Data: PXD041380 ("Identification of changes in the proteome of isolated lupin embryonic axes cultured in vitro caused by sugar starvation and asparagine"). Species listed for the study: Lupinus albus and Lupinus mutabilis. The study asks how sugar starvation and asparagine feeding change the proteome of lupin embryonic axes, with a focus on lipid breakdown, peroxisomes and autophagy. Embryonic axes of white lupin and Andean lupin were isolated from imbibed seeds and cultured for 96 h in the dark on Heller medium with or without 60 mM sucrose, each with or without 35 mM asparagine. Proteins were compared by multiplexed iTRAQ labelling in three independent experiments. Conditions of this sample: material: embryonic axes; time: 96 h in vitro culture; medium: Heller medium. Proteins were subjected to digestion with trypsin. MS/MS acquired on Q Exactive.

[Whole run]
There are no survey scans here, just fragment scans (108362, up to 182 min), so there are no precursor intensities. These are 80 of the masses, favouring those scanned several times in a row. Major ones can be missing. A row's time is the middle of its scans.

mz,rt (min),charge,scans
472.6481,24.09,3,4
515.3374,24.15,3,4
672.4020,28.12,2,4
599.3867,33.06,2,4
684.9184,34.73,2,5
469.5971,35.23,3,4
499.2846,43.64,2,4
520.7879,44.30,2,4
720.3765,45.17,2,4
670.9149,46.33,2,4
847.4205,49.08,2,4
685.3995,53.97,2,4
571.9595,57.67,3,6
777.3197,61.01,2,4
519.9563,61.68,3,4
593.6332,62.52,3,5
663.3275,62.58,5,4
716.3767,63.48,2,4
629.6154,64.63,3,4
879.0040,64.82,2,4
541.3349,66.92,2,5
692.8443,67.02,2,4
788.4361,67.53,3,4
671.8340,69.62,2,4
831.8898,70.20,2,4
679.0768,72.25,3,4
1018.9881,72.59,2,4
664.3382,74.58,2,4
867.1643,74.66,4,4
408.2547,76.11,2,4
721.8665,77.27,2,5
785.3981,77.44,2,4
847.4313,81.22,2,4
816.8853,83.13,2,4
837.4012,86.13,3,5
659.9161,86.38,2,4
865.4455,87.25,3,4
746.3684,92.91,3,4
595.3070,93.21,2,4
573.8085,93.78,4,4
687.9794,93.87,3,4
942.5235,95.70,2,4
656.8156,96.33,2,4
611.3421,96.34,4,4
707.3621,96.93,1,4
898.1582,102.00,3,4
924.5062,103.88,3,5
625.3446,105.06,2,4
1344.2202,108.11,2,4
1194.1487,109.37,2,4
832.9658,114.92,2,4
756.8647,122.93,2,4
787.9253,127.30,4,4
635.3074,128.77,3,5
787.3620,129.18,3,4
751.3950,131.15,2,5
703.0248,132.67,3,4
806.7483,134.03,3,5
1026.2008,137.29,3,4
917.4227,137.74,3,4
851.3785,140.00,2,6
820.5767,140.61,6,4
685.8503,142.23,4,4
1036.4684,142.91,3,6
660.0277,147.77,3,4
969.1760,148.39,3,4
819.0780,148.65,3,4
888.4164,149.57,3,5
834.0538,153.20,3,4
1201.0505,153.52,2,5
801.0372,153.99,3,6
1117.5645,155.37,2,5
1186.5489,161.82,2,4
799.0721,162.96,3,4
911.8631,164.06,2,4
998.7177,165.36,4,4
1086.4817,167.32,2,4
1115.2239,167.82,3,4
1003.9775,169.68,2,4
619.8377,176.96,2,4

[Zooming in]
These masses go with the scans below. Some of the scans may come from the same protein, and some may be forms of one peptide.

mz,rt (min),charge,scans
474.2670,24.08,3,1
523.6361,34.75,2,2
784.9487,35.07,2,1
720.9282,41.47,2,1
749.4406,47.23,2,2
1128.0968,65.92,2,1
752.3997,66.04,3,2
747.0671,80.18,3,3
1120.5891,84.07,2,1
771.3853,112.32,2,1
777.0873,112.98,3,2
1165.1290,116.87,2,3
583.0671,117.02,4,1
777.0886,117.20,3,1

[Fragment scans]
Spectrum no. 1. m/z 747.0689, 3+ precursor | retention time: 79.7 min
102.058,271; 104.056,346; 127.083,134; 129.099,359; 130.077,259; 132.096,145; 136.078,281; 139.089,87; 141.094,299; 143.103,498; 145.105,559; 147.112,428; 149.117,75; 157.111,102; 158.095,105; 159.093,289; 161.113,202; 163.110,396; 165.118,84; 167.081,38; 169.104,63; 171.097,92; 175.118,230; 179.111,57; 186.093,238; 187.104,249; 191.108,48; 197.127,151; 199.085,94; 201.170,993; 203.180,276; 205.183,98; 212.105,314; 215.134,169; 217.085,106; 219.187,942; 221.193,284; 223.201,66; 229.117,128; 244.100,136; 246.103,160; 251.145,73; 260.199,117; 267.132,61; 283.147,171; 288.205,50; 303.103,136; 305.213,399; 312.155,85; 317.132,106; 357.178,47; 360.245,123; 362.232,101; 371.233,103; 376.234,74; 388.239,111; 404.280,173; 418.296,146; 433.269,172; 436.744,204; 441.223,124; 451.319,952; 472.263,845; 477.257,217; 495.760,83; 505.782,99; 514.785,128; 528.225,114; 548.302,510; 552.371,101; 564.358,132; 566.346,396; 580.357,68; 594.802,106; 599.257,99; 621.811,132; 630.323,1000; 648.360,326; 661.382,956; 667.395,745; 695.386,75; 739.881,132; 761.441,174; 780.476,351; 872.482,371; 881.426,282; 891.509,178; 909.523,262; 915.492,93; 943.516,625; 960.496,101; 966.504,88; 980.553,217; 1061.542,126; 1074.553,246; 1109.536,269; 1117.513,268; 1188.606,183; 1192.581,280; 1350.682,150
Ions assigned: imm M (104.06); intact tag (305.21); b1 (433.27); y1 (451.32); internal PNAMN (528.23); b2 (548.30); y2 (566.35); internal PNAMNA (599.26); b3 (661.38); y3 (667.40); y4 (780.48); b5 (872.48); y5-H2O (891.51); y5 (909.52); b6 (943.52); y6 (980.55); b7 (1074.55); b8 (1188.61); y10-NH3 (1350.68)
What it could be:
* (itraq8)-QDLPNAMNAAEITDK(itraq8) (confidence 99%)
Source protein: ADP-ribosylation factor (Lalb_Chr16g0382211, A0A6A4P662, Lupinus albus)

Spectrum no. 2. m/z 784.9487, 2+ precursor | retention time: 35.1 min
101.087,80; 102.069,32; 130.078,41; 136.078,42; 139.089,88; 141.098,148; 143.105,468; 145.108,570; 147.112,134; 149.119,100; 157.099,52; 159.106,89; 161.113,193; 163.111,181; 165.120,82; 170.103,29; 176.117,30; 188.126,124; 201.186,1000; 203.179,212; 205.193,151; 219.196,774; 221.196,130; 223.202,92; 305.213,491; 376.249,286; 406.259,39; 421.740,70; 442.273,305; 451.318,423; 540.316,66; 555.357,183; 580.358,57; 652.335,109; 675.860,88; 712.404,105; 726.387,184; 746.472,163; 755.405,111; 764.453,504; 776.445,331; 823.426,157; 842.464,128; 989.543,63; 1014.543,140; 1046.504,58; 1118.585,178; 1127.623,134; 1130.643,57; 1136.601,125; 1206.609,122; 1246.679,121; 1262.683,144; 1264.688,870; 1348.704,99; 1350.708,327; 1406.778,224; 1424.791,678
Ions assigned: intact tag (305.21); b5²⁺ (421.74); b1 (442.27); y1 (451.32); b2 (555.36); y2 (580.36); p-NH3²⁺ (776.45); b5 (842.46); b6 (989.54); y6 (1014.54); b7 (1118.59); y7 (1127.62)
What it could be:
* (itraq8)-HLTGEFEK(itraq8) (confidence 99%)
Source protein: GTP-binding nuclear protein (Lalb_Chr08g0243941, A0A6A4Q754, Lupinus albus)

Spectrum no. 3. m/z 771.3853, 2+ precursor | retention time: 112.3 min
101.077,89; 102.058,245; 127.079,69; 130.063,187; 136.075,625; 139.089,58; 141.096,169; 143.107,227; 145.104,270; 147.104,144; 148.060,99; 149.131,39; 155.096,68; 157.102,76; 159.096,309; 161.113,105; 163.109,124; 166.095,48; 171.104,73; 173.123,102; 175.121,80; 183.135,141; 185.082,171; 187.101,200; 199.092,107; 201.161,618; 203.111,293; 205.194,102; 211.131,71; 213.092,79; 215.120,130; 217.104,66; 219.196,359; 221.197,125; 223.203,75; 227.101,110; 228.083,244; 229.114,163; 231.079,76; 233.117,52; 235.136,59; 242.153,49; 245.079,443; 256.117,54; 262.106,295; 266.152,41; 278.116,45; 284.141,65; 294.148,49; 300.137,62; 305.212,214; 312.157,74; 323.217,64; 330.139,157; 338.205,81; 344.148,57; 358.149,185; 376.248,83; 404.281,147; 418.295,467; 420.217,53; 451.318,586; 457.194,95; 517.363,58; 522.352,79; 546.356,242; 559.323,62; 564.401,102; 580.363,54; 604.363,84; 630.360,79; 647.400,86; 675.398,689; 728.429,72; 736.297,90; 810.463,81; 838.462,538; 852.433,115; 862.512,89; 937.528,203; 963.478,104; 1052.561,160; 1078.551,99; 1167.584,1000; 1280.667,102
Ions assigned: imm Y (136.08); y1 (148.06); y2-NH3 (245.08); y2 (262.11); intact tag (305.21); internal DDI (344.15); b1 (418.30); b2 (546.36); a3 (647.40); b3 (675.40); a4 (810.46); b4 (838.46); b5 (937.53); b6 (1052.56); b7 (1167.58); b8 (1280.67)
What it could be:
* (itraq8)-LQEYVDDINE (confidence 99%)
Source protein: Acetylornithine deacetylase (LLUT_LOCUS12676, A0AAV1WQC0, Lupinus luteus)

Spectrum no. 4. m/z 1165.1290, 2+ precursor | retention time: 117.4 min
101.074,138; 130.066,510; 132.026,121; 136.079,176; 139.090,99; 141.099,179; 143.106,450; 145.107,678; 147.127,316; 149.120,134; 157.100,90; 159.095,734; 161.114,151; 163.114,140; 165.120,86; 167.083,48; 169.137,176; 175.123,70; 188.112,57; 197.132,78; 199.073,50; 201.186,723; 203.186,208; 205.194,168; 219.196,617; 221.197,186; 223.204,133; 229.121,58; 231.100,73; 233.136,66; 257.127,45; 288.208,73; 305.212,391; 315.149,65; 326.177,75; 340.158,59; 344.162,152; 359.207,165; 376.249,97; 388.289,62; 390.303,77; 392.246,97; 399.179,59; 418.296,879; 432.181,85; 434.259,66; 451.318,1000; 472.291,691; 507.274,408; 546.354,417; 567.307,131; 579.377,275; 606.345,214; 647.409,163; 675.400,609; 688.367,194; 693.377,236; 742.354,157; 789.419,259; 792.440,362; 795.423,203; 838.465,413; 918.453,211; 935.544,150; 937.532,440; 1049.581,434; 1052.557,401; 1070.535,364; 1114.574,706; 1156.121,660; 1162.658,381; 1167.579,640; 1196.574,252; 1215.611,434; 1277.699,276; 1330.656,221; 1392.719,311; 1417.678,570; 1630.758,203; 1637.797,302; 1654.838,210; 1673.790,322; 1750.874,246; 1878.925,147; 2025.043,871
Against scan 3, the neutral mass is about 787.49 Da heavier. Recurring here: scan 3's b1, b2, b3, b4, b5, b6 and b7. Shifted by that mass: that scan's y1 to 935.54 (y5 here), y2 to 1049.58 (y6 here).
Ions assigned: intact tag (305.21); a1 (390.30); b1 (418.30); y1 (451.32); b2 (546.35); y2 (579.38); a3 (647.41); b3 (675.40); b4 (838.47); y5 (935.54); b5 (937.53); y6 (1049.58); b6 (1052.56); p-H2O²⁺ (1156.12); y7 (1162.66); b7 (1167.58); y8 (1277.70); y9 (1392.72); b11 (1637.80); y11 (1654.84); b12 (1750.87); b13 (1878.93)
What it could be:
* (itraq8)-LQEYVDDINENIQK(itraq8) (confidence 99%)
Source protein: Acetylornithine deacetylase (LLUT_LOCUS12676, A0AAV1WQC0, Lupinus luteus)

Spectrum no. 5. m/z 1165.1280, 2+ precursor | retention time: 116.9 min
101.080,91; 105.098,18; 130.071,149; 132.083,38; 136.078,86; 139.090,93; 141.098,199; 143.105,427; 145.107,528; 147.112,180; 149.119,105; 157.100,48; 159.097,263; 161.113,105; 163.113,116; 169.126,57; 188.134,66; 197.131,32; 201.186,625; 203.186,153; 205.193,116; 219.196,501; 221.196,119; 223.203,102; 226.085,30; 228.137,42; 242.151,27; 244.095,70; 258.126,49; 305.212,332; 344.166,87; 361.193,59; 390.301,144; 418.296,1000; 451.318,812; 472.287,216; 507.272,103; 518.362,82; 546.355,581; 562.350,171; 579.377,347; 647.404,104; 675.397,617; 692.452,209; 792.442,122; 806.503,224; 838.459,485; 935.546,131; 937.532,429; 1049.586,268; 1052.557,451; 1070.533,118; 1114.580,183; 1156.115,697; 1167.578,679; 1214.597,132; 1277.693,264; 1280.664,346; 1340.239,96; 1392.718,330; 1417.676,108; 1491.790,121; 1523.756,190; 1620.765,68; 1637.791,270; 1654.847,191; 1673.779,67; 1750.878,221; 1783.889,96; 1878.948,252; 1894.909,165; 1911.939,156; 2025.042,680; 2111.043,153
The same precursor as scan 4. The peaks in common include that scan's b13, y1, y2, y5, y6, y8, y9 and y11.
Ions assigned: imm Y (136.08); internal IQ (242.15); intact tag (305.21); a1 (390.30); b1 (418.30); y1 (451.32); a2 (518.36); b2 (546.36); y2-NH3 (562.35); y2 (579.38); a3 (647.40); b3 (675.40); y3 (692.45); y4 (806.50); b4 (838.46); y5 (935.55); b5 (937.53); y6 (1049.59); b6 (1052.56); p-H2O²⁺ (1156.12); b7 (1167.58); y8 (1277.69); b8 (1280.66); y9 (1392.72); y10 (1491.79); b10 (1523.76); b11-NH3 (1620.77); b11 (1637.79); y11 (1654.85); b12 (1750.88); y12 (1783.89); b13 (1878.95); y13-NH3 (1894.91); y13 (1911.94)
What it could be:
* (itraq8)-LQEYVDDINENIQK(itraq8) (confidence 99%)
Source protein: Acetylornithine deacetylase (LLUT_LOCUS12676, A0AAV1WQC0, Lupinus luteus)

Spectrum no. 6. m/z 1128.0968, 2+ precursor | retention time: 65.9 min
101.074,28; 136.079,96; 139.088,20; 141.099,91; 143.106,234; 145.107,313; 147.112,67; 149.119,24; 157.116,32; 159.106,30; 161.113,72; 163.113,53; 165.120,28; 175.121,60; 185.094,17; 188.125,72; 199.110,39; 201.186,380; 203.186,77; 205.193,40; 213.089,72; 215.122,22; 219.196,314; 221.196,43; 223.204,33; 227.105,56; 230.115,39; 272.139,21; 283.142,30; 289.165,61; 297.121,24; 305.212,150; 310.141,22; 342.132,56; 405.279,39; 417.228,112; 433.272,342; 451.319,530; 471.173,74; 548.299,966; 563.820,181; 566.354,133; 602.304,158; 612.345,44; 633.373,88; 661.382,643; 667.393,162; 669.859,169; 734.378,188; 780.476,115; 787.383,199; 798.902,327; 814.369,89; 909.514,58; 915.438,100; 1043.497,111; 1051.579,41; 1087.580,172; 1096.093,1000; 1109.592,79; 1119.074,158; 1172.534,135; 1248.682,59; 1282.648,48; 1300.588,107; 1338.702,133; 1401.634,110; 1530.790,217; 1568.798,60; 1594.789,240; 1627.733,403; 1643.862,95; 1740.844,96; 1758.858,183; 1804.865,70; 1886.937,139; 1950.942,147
Against scan 1, the neutral mass is about 15.99 Da heavier. Recurring here: that scan's b1, b2, b3, y1, y3, y4 and y5.
Ions assigned: internal PNA (283.14); intact tag (305.21); a1 (405.28); b1 (433.27); y1 (451.32); b2 (548.30); b3 (661.38); y3 (667.39); y4 (780.48); y5 (909.51); p-CH4SO²⁺ (1096.09); p-H2O²⁺ (1119.07); y9-CH4SO (1248.68); y12 (1594.79); b14 (1804.87)
What it could be:
* (itraq8)-QDLPNAM(ox)NAAEITDK(itraq8) (confidence 99%)
Source protein: ADP-ribosylation factor (Lalb_Chr16g0382211, A0A6A4P662, Lupinus albus)

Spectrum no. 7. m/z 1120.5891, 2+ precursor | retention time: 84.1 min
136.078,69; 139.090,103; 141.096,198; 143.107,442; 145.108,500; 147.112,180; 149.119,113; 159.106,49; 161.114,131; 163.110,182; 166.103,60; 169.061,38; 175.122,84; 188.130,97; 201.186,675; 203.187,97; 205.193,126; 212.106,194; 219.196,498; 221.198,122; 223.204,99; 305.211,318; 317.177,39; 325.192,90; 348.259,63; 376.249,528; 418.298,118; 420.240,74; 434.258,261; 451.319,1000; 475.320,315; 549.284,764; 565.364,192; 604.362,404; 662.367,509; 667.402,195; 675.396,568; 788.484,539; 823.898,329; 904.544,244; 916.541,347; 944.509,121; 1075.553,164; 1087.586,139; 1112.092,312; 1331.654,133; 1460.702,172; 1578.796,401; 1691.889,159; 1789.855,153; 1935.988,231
Compared with scan 1, the neutral mass is about 0.98 Da heavier. The peaks in common include scan 1's y1 and y3. Shifted by that mass: scan 1's b1 to 434.26, b2 to 549.28, b3 to 662.37, b6 to 944.51, b7 to 1075.55.
Ions assigned: intact tag (305.21); b1 (434.26); y1 (451.32); b2 (549.28); b3 (662.37); y3 (667.40); b6 (944.51); b7 (1075.55); p-NH3²⁺ (1112.09); b10 (1331.65); b11 (1460.70); y12 (1578.80); y13 (1691.89); b14 (1789.86)
What it could be:
* (itraq8)-Q(deam)DLPNAMNAAEITDK(itraq8) (confidence 99%)
Source protein: ADP-ribosylation factor (Lalb_Chr16g0382211, A0A6A4P662, Lupinus albus)

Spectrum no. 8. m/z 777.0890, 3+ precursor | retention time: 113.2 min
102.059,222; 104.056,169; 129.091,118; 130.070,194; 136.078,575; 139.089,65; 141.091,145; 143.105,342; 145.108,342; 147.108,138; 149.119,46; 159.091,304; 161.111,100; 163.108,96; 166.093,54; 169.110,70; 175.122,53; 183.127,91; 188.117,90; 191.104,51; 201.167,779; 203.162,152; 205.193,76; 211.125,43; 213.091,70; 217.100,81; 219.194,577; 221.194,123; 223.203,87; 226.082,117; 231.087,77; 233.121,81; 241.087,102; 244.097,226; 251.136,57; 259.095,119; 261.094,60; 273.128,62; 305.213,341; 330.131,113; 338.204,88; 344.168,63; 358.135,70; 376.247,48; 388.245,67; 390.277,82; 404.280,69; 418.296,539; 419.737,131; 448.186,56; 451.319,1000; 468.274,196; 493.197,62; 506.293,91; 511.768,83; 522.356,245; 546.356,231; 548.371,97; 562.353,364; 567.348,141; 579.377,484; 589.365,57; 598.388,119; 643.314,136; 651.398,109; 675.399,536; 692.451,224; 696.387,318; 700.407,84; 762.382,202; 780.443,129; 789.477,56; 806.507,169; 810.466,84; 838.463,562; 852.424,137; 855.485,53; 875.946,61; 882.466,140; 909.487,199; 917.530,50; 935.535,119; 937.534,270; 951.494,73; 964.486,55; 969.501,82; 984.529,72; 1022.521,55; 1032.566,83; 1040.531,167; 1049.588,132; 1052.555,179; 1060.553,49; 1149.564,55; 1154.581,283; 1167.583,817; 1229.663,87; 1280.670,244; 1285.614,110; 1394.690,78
The same neutral mass as scan 4, at another charge, but 4 min earlier. The peaks in common include scan 4's b4, b5, b6, b7, y1, y2, y5 and y6.
Ions assigned: imm Y (136.08); intact tag (305.21); internal VDD (330.13); internal NEN (358.14); b1 (418.30); y1 (451.32); y5²⁺ (468.27); internal YVDD (493.20); b2 (546.36); y2-NH3 (562.35); y2 (579.38); b3 (675.40); y3 (692.45); y4-NH3 (789.48); y4 (806.51); a4 (810.47); b4 (838.46); y5-H2O (917.53); y5 (935.54); b5 (937.53); y6-NH3 (1032.57); y6 (1049.59); b6 (1052.56); b7-H2O (1149.56); b7 (1167.58); b8 (1280.67)
What it could be:
* (itraq8)-LQEYVDDINENIQK(itraq8) (confidence 99%)
Source protein: Acetylornithine deacetylase (LLUT_LOCUS12676, A0AAV1WQC0, Lupinus luteus)
Likely also present: (itraq8)-YVEWSANMMEEEAK(itraq8), charge 3, m/z 775.72; its peaks: y2 (522.36); b2 (567.35); y3 (651.40); b3 (696.39); y4 (780.44); b4 (882.47); y5 (909.49); b5 (969.50); b6 (1040.53); b7 (1154.58); b8 (1285.61)

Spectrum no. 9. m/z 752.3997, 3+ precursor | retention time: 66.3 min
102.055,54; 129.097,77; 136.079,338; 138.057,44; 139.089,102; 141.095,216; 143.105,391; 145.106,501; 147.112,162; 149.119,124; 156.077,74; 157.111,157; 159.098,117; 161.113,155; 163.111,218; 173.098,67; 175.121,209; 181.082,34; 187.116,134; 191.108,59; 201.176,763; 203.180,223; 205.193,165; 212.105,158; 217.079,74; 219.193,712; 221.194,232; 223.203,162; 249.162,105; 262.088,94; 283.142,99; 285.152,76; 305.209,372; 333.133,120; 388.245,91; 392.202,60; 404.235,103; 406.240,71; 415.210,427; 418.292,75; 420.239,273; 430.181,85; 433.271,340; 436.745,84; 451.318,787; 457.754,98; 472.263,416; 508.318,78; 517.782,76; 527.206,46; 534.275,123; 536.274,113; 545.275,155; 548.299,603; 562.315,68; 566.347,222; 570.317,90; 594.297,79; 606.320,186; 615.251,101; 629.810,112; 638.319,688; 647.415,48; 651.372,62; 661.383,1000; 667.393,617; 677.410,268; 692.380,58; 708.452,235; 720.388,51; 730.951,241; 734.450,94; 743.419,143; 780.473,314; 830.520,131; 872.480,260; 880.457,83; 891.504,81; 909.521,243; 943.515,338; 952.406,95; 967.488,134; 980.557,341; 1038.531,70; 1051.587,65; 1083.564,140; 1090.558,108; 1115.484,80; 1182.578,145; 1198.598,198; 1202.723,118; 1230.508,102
The same neutral mass as scan 6, in a different charge state and at about the same time. Shared peaks include scan 6's b1, b2, b3, y1, y3, y4 and y5.
Ions assigned: imm E (102.06); internal PNA (283.14); b1 (433.27); y1 (451.32); y7-NH3²⁺ (517.78); b2 (548.30); y2 (566.35); b3 (661.38); y3 (667.39); y4 (780.47); b5 (872.48); y5-H2O (891.50); y5 (909.52); b6 (943.52); y6 (980.56); y7 (1051.59); b7 (1090.56)
What it could be:
* (itraq8)-QDLPNAM(ox)NAAEITDK(itraq8) (confidence 99%)
Source protein: ADP-ribosylation factor (Lalb_Chr16g0382211, A0A6A4P662, Lupinus albus)

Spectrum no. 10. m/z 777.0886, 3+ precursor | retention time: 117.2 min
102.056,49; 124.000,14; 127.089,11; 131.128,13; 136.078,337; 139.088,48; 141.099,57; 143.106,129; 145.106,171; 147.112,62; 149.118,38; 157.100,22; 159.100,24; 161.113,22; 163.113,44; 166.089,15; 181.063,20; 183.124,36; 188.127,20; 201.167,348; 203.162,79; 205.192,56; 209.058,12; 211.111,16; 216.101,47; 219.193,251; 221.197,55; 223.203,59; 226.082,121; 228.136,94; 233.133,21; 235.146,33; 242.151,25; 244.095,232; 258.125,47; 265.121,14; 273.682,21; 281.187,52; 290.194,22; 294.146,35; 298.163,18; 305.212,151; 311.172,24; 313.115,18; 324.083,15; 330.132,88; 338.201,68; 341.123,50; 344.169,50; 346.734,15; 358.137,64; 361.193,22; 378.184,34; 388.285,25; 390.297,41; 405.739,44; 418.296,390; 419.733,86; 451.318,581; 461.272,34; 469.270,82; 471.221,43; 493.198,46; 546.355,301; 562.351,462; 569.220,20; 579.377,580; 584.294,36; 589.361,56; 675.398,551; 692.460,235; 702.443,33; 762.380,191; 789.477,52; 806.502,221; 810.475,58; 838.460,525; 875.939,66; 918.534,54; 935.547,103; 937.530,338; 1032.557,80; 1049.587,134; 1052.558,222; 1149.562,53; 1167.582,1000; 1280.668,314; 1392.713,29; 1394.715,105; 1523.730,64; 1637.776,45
Same neutral mass as scan 4, at another charge and at about the same time. Shared peaks include scan 4's b4, b5, b6, b7, y1, y2, y5 and y6.
Ions assigned: imm E (102.06); internal NE-H2O (226.08); internal IN (228.14); internal IQ (242.15); internal NE (244.10); y2²⁺ (290.19); intact tag (305.21); internal VDD (330.13); y3²⁺ (346.73); internal NEN (358.14); a1 (390.30); b1 (418.30); y1 (451.32); internal INEN (471.22); b2 (546.36); y2-NH3 (562.35); y2 (579.38); b3 (675.40); y3 (692.46); y4-NH3 (789.48); y4 (806.50); b4 (838.46); y5 (935.55); b5 (937.53); y6-NH3 (1032.56); y6 (1049.59); b6 (1052.56); b7-H2O (1149.56); b7 (1167.58); b8 (1280.67); b9 (1394.72)
What it could be:
* (itraq8)-LQEYVDDINENIQK(itraq8) (confidence 99%)
Source protein: Acetylornithine deacetylase (LLUT_LOCUS12676, A0AAV1WQC0, Lupinus luteus)

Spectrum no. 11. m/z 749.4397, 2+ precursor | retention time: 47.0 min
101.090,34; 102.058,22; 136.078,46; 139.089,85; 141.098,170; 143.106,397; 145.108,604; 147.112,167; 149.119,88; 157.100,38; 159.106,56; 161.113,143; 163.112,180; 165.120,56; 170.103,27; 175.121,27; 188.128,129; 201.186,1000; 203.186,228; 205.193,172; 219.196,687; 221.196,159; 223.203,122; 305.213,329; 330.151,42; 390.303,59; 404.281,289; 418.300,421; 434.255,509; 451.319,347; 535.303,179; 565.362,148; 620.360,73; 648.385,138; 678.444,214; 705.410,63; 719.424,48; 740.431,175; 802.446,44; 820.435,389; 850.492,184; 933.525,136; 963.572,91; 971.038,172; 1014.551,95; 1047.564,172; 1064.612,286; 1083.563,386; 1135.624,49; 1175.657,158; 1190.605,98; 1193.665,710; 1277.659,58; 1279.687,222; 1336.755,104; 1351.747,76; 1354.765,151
Ions assigned: intact tag (305.21); b1 (434.26); y1 (451.32); b2 (535.30); y2 (565.36); b3 (648.39); y3 (678.44); b4 (705.41); p-H2O²⁺ (740.43); b5 (820.44); y5 (850.49); b6 (933.53); y6 (963.57); b7 (1047.56); y7 (1064.61)
What it could be:
* (itraq8)-ETLGDLNK(itraq8) (confidence 99%)
Source protein: Acetylornithine deacetylase (LLUT_LOCUS12676, A0AAV1WQC0, Lupinus luteus)

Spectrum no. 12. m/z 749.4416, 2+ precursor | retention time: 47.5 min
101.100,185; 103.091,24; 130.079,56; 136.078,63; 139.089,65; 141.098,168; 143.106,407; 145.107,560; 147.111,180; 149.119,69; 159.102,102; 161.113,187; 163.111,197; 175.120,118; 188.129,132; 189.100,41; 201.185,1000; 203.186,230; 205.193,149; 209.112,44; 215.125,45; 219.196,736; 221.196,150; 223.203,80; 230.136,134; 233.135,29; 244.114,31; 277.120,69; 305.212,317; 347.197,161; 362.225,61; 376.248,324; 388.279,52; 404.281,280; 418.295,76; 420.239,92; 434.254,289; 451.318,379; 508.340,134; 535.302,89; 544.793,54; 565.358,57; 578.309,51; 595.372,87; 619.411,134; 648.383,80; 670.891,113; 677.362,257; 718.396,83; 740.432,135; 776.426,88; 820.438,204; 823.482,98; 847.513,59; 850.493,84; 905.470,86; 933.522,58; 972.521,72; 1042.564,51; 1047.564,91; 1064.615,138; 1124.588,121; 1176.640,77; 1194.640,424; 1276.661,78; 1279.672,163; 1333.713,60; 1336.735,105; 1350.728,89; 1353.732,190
Same precursor as scan 11. The peaks in common include scan 11's b3, b5, b6, b7, y1, y2, y5 and y7.
Ions assigned: intact tag (305.21); b1 (434.25); y1 (451.32); b2 (535.30); y2 (565.36); b3 (648.38); p-H2O²⁺ (740.43); b5 (820.44); y5 (850.49); b6 (933.52); b7 (1047.56); y7 (1064.62)
What it could be:
* (itraq8)-ETLGDLNK(itraq8) (confidence 90%)
Source protein: Acetylornithine deacetylase (LLUT_LOCUS12676, A0AAV1WQC0, Lupinus luteus)

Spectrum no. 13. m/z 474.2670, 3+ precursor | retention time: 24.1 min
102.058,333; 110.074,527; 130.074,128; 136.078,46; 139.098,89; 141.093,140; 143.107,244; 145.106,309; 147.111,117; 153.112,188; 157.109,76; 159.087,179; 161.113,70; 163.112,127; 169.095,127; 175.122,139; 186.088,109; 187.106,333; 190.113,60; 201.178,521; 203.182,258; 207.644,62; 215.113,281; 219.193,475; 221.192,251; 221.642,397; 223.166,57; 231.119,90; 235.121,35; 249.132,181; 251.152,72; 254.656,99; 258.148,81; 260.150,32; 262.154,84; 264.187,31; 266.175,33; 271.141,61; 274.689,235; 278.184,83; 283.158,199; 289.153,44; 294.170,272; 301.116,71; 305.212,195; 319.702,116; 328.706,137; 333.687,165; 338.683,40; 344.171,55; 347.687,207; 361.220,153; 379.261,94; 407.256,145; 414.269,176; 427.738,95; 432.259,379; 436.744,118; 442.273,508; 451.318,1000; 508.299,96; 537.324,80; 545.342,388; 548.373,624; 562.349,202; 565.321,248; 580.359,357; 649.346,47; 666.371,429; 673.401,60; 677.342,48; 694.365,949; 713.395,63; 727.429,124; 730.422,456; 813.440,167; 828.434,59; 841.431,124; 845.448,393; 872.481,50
Against scan 2, this peptide measures about 148.10 Da lighter. Recurring here: that scan's y1 and y2. Moved by the same mass, divided by the ion's charge: scan 2's b1 to 294.17 (b2 here), b2 to 407.26 (b3 here), b5 to 694.37 (b6 here), b5²⁺ to 347.69 (b6²⁺ here), b6 to 841.43 (b7 here).
Ions assigned: imm H (110.07); b4²⁺ (254.66); a2 (266.18); b5²⁺ (283.16); b2 (294.17); intact tag (305.21); b6-H2O²⁺ (338.68); b6²⁺ (347.69); a3 (379.26); b3 (407.26); y1 (451.32); b4 (508.30); a5 (537.32); y2-H2O (562.35); b5 (565.32); y2 (580.36); a6 (666.37); b6-NH3 (677.34); b6 (694.37); y3 (727.43); a7 (813.44); b7 (841.43)
What it could be:
* RHLTGEFEK(itraq8) (confidence 99%)
Source protein: GTP-binding nuclear protein (Lalb_Chr08g0243941, A0A6A4Q754, Lupinus albus)

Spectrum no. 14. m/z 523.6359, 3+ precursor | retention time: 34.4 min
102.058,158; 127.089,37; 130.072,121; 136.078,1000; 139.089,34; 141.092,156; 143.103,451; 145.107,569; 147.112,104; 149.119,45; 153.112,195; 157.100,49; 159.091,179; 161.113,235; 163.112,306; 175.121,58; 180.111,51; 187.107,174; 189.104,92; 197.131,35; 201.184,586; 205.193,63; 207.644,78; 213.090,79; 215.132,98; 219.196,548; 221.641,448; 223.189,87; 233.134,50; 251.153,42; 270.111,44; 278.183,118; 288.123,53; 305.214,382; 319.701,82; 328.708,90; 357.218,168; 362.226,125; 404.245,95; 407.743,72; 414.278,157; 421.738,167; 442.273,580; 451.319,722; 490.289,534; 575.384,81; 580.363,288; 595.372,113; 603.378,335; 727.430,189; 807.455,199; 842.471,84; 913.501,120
The same neutral mass as scan 2, in a different charge state. Shared peaks include that scan's b1, b5, b5²⁺, y1 and y2.
Ions assigned: b1²⁺ (221.64); b2²⁺ (278.18); intact tag (305.21); b3-H2O²⁺ (319.70); b3²⁺ (328.71); b4²⁺ (357.22); a1 (414.28); b5²⁺ (421.74); b1 (442.27); y1 (451.32); y2 (580.36); y3 (727.43); b5 (842.47); y5 (913.50)
What it could be:
* (itraq8)-HLTGEFEK(itraq8) (confidence 99%)
Source protein: GTP-binding nuclear protein (Lalb_Chr08g0243941, A0A6A4Q754, Lupinus albus)

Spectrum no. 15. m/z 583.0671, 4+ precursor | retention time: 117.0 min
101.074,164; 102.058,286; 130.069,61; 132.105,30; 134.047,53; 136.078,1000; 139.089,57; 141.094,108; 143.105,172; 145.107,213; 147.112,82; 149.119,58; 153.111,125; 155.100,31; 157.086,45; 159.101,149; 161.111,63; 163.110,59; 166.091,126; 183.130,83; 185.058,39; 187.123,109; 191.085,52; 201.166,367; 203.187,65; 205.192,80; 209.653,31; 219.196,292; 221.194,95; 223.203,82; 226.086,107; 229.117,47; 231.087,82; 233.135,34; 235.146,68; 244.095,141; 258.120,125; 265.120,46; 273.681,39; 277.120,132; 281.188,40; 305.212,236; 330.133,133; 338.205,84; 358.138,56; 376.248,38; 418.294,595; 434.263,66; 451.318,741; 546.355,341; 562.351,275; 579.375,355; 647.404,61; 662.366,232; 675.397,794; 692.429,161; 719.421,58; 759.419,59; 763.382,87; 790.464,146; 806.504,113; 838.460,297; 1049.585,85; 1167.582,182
Same neutral mass as scan 5, at another charge and at about the same time. Recurring here: that scan's b2, b3, b4, b7, y1, y2, y4 and y6.
Ions assigned: imm Y (136.08); internal DI (229.12); intact tag (305.21); internal NEN (358.14); b1 (418.29); y1 (451.32); b2 (546.36); y2-NH3 (562.35); y2 (579.38); a3 (647.40); b3 (675.40); y4 (806.50); b4 (838.46); y6 (1049.59); b7 (1167.58)
What it could be:
* (itraq8)-LQEYVDDINENIQK(itraq8) (confidence 99%)
Source protein: Acetylornithine deacetylase (LLUT_LOCUS12676, A0AAV1WQC0, Lupinus luteus)

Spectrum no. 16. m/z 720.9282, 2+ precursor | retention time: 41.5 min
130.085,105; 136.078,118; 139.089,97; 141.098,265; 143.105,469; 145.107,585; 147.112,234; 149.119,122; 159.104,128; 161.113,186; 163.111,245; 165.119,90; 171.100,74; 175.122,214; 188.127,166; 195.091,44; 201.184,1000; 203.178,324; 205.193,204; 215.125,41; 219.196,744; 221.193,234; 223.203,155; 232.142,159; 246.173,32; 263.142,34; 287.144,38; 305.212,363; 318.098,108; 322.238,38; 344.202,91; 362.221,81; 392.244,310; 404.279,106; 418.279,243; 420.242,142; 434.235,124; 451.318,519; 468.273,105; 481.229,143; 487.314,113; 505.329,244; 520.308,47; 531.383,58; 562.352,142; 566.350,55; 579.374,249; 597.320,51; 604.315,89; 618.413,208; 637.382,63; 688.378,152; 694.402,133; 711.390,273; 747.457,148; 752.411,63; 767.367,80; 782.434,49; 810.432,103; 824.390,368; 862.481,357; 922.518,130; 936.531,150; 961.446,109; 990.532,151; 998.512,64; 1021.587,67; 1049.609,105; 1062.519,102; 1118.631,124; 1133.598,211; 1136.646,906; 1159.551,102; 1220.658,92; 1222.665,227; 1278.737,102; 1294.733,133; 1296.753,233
Ions assigned: intact tag (305.21); b1 (392.24); y1 (451.32); b2-H2O (487.31); b2 (505.33); y2 (566.35); b3 (618.41); y3 (637.38); y4 (694.40); b4 (747.46); y6 (936.53); b7 (990.53); y7 (1049.61)
What it could be:
* (itraq8)-SIIEGADK(itraq8) (confidence 99%)
Source protein: Uncharacterized protein (Lalb_Chr06g0171401, A0A6A4QE21, Lupinus albus)

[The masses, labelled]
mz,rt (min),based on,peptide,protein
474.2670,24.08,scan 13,RHLTGEFEK(itraq8),GTP-binding nuclear protein (A0A6A4Q754)
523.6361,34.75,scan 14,(itraq8)-HLTGEFEK(itraq8),GTP-binding nuclear protein (A0A6A4Q754)
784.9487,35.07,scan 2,(itraq8)-HLTGEFEK(itraq8),GTP-binding nuclear protein (A0A6A4Q754)
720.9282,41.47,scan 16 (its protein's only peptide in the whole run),(itraq8)-SIIEGADK(itraq8),Uncharacterized protein (A0A6A4QE21) (rests on one peptide)
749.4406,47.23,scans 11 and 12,(itraq8)-ETLGDLNK(itraq8),Acetylornithine deacetylase (A0AAV1WQC0)
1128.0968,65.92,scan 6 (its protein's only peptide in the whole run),(itraq8)-QDLPNAM(ox)NAAEITDK(itraq8),ADP-ribosylation factor (A0A6A4P662) (rests on one peptide)
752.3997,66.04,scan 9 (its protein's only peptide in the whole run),(itraq8)-QDLPNAM(ox)NAAEITDK(itraq8),ADP-ribosylation factor (A0A6A4P662) (rests on one peptide)
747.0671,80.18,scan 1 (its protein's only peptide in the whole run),(itraq8)-QDLPNAMNAAEITDK(itraq8),ADP-ribosylation factor (A0A6A4P662) (rests on one peptide)
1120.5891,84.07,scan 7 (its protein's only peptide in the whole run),(itraq8)-Q(deam)DLPNAMNAAEITDK(itraq8),ADP-ribosylation factor (A0A6A4P662) (rests on one peptide)
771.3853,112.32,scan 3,(itraq8)-LQEYVDDINE,Acetylornithine deacetylase (A0AAV1WQC0)
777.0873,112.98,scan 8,(itraq8)-LQEYVDDINENIQK(itraq8),Acetylornithine deacetylase (A0AAV1WQC0)
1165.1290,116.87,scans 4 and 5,(itraq8)-LQEYVDDINENIQK(itraq8),Acetylornithine deacetylase (A0AAV1WQC0)
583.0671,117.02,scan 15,(itraq8)-LQEYVDDINENIQK(itraq8),Acetylornithine deacetylase (A0AAV1WQC0)
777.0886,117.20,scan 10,(itraq8)-LQEYVDDINENIQK(itraq8),Acetylornithine deacetylase (A0AAV1WQC0)

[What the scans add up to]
- Scans 2, 13 and 14: 2 peptides of GTP-binding nuclear protein (Lalb_Chr08g0243941, A0A6A4Q754, Lupinus albus). These scans cover residues 32-40 of its 256 residues.
- Scans 3, 4, 5, 8, 10, 11, 12 and 15: 3 peptides of Acetylornithine deacetylase (LLUT_LOCUS12676, A0AAV1WQC0, Lupinus luteus). These scans cover residues 9-16 and 309-322 of its 438 residues.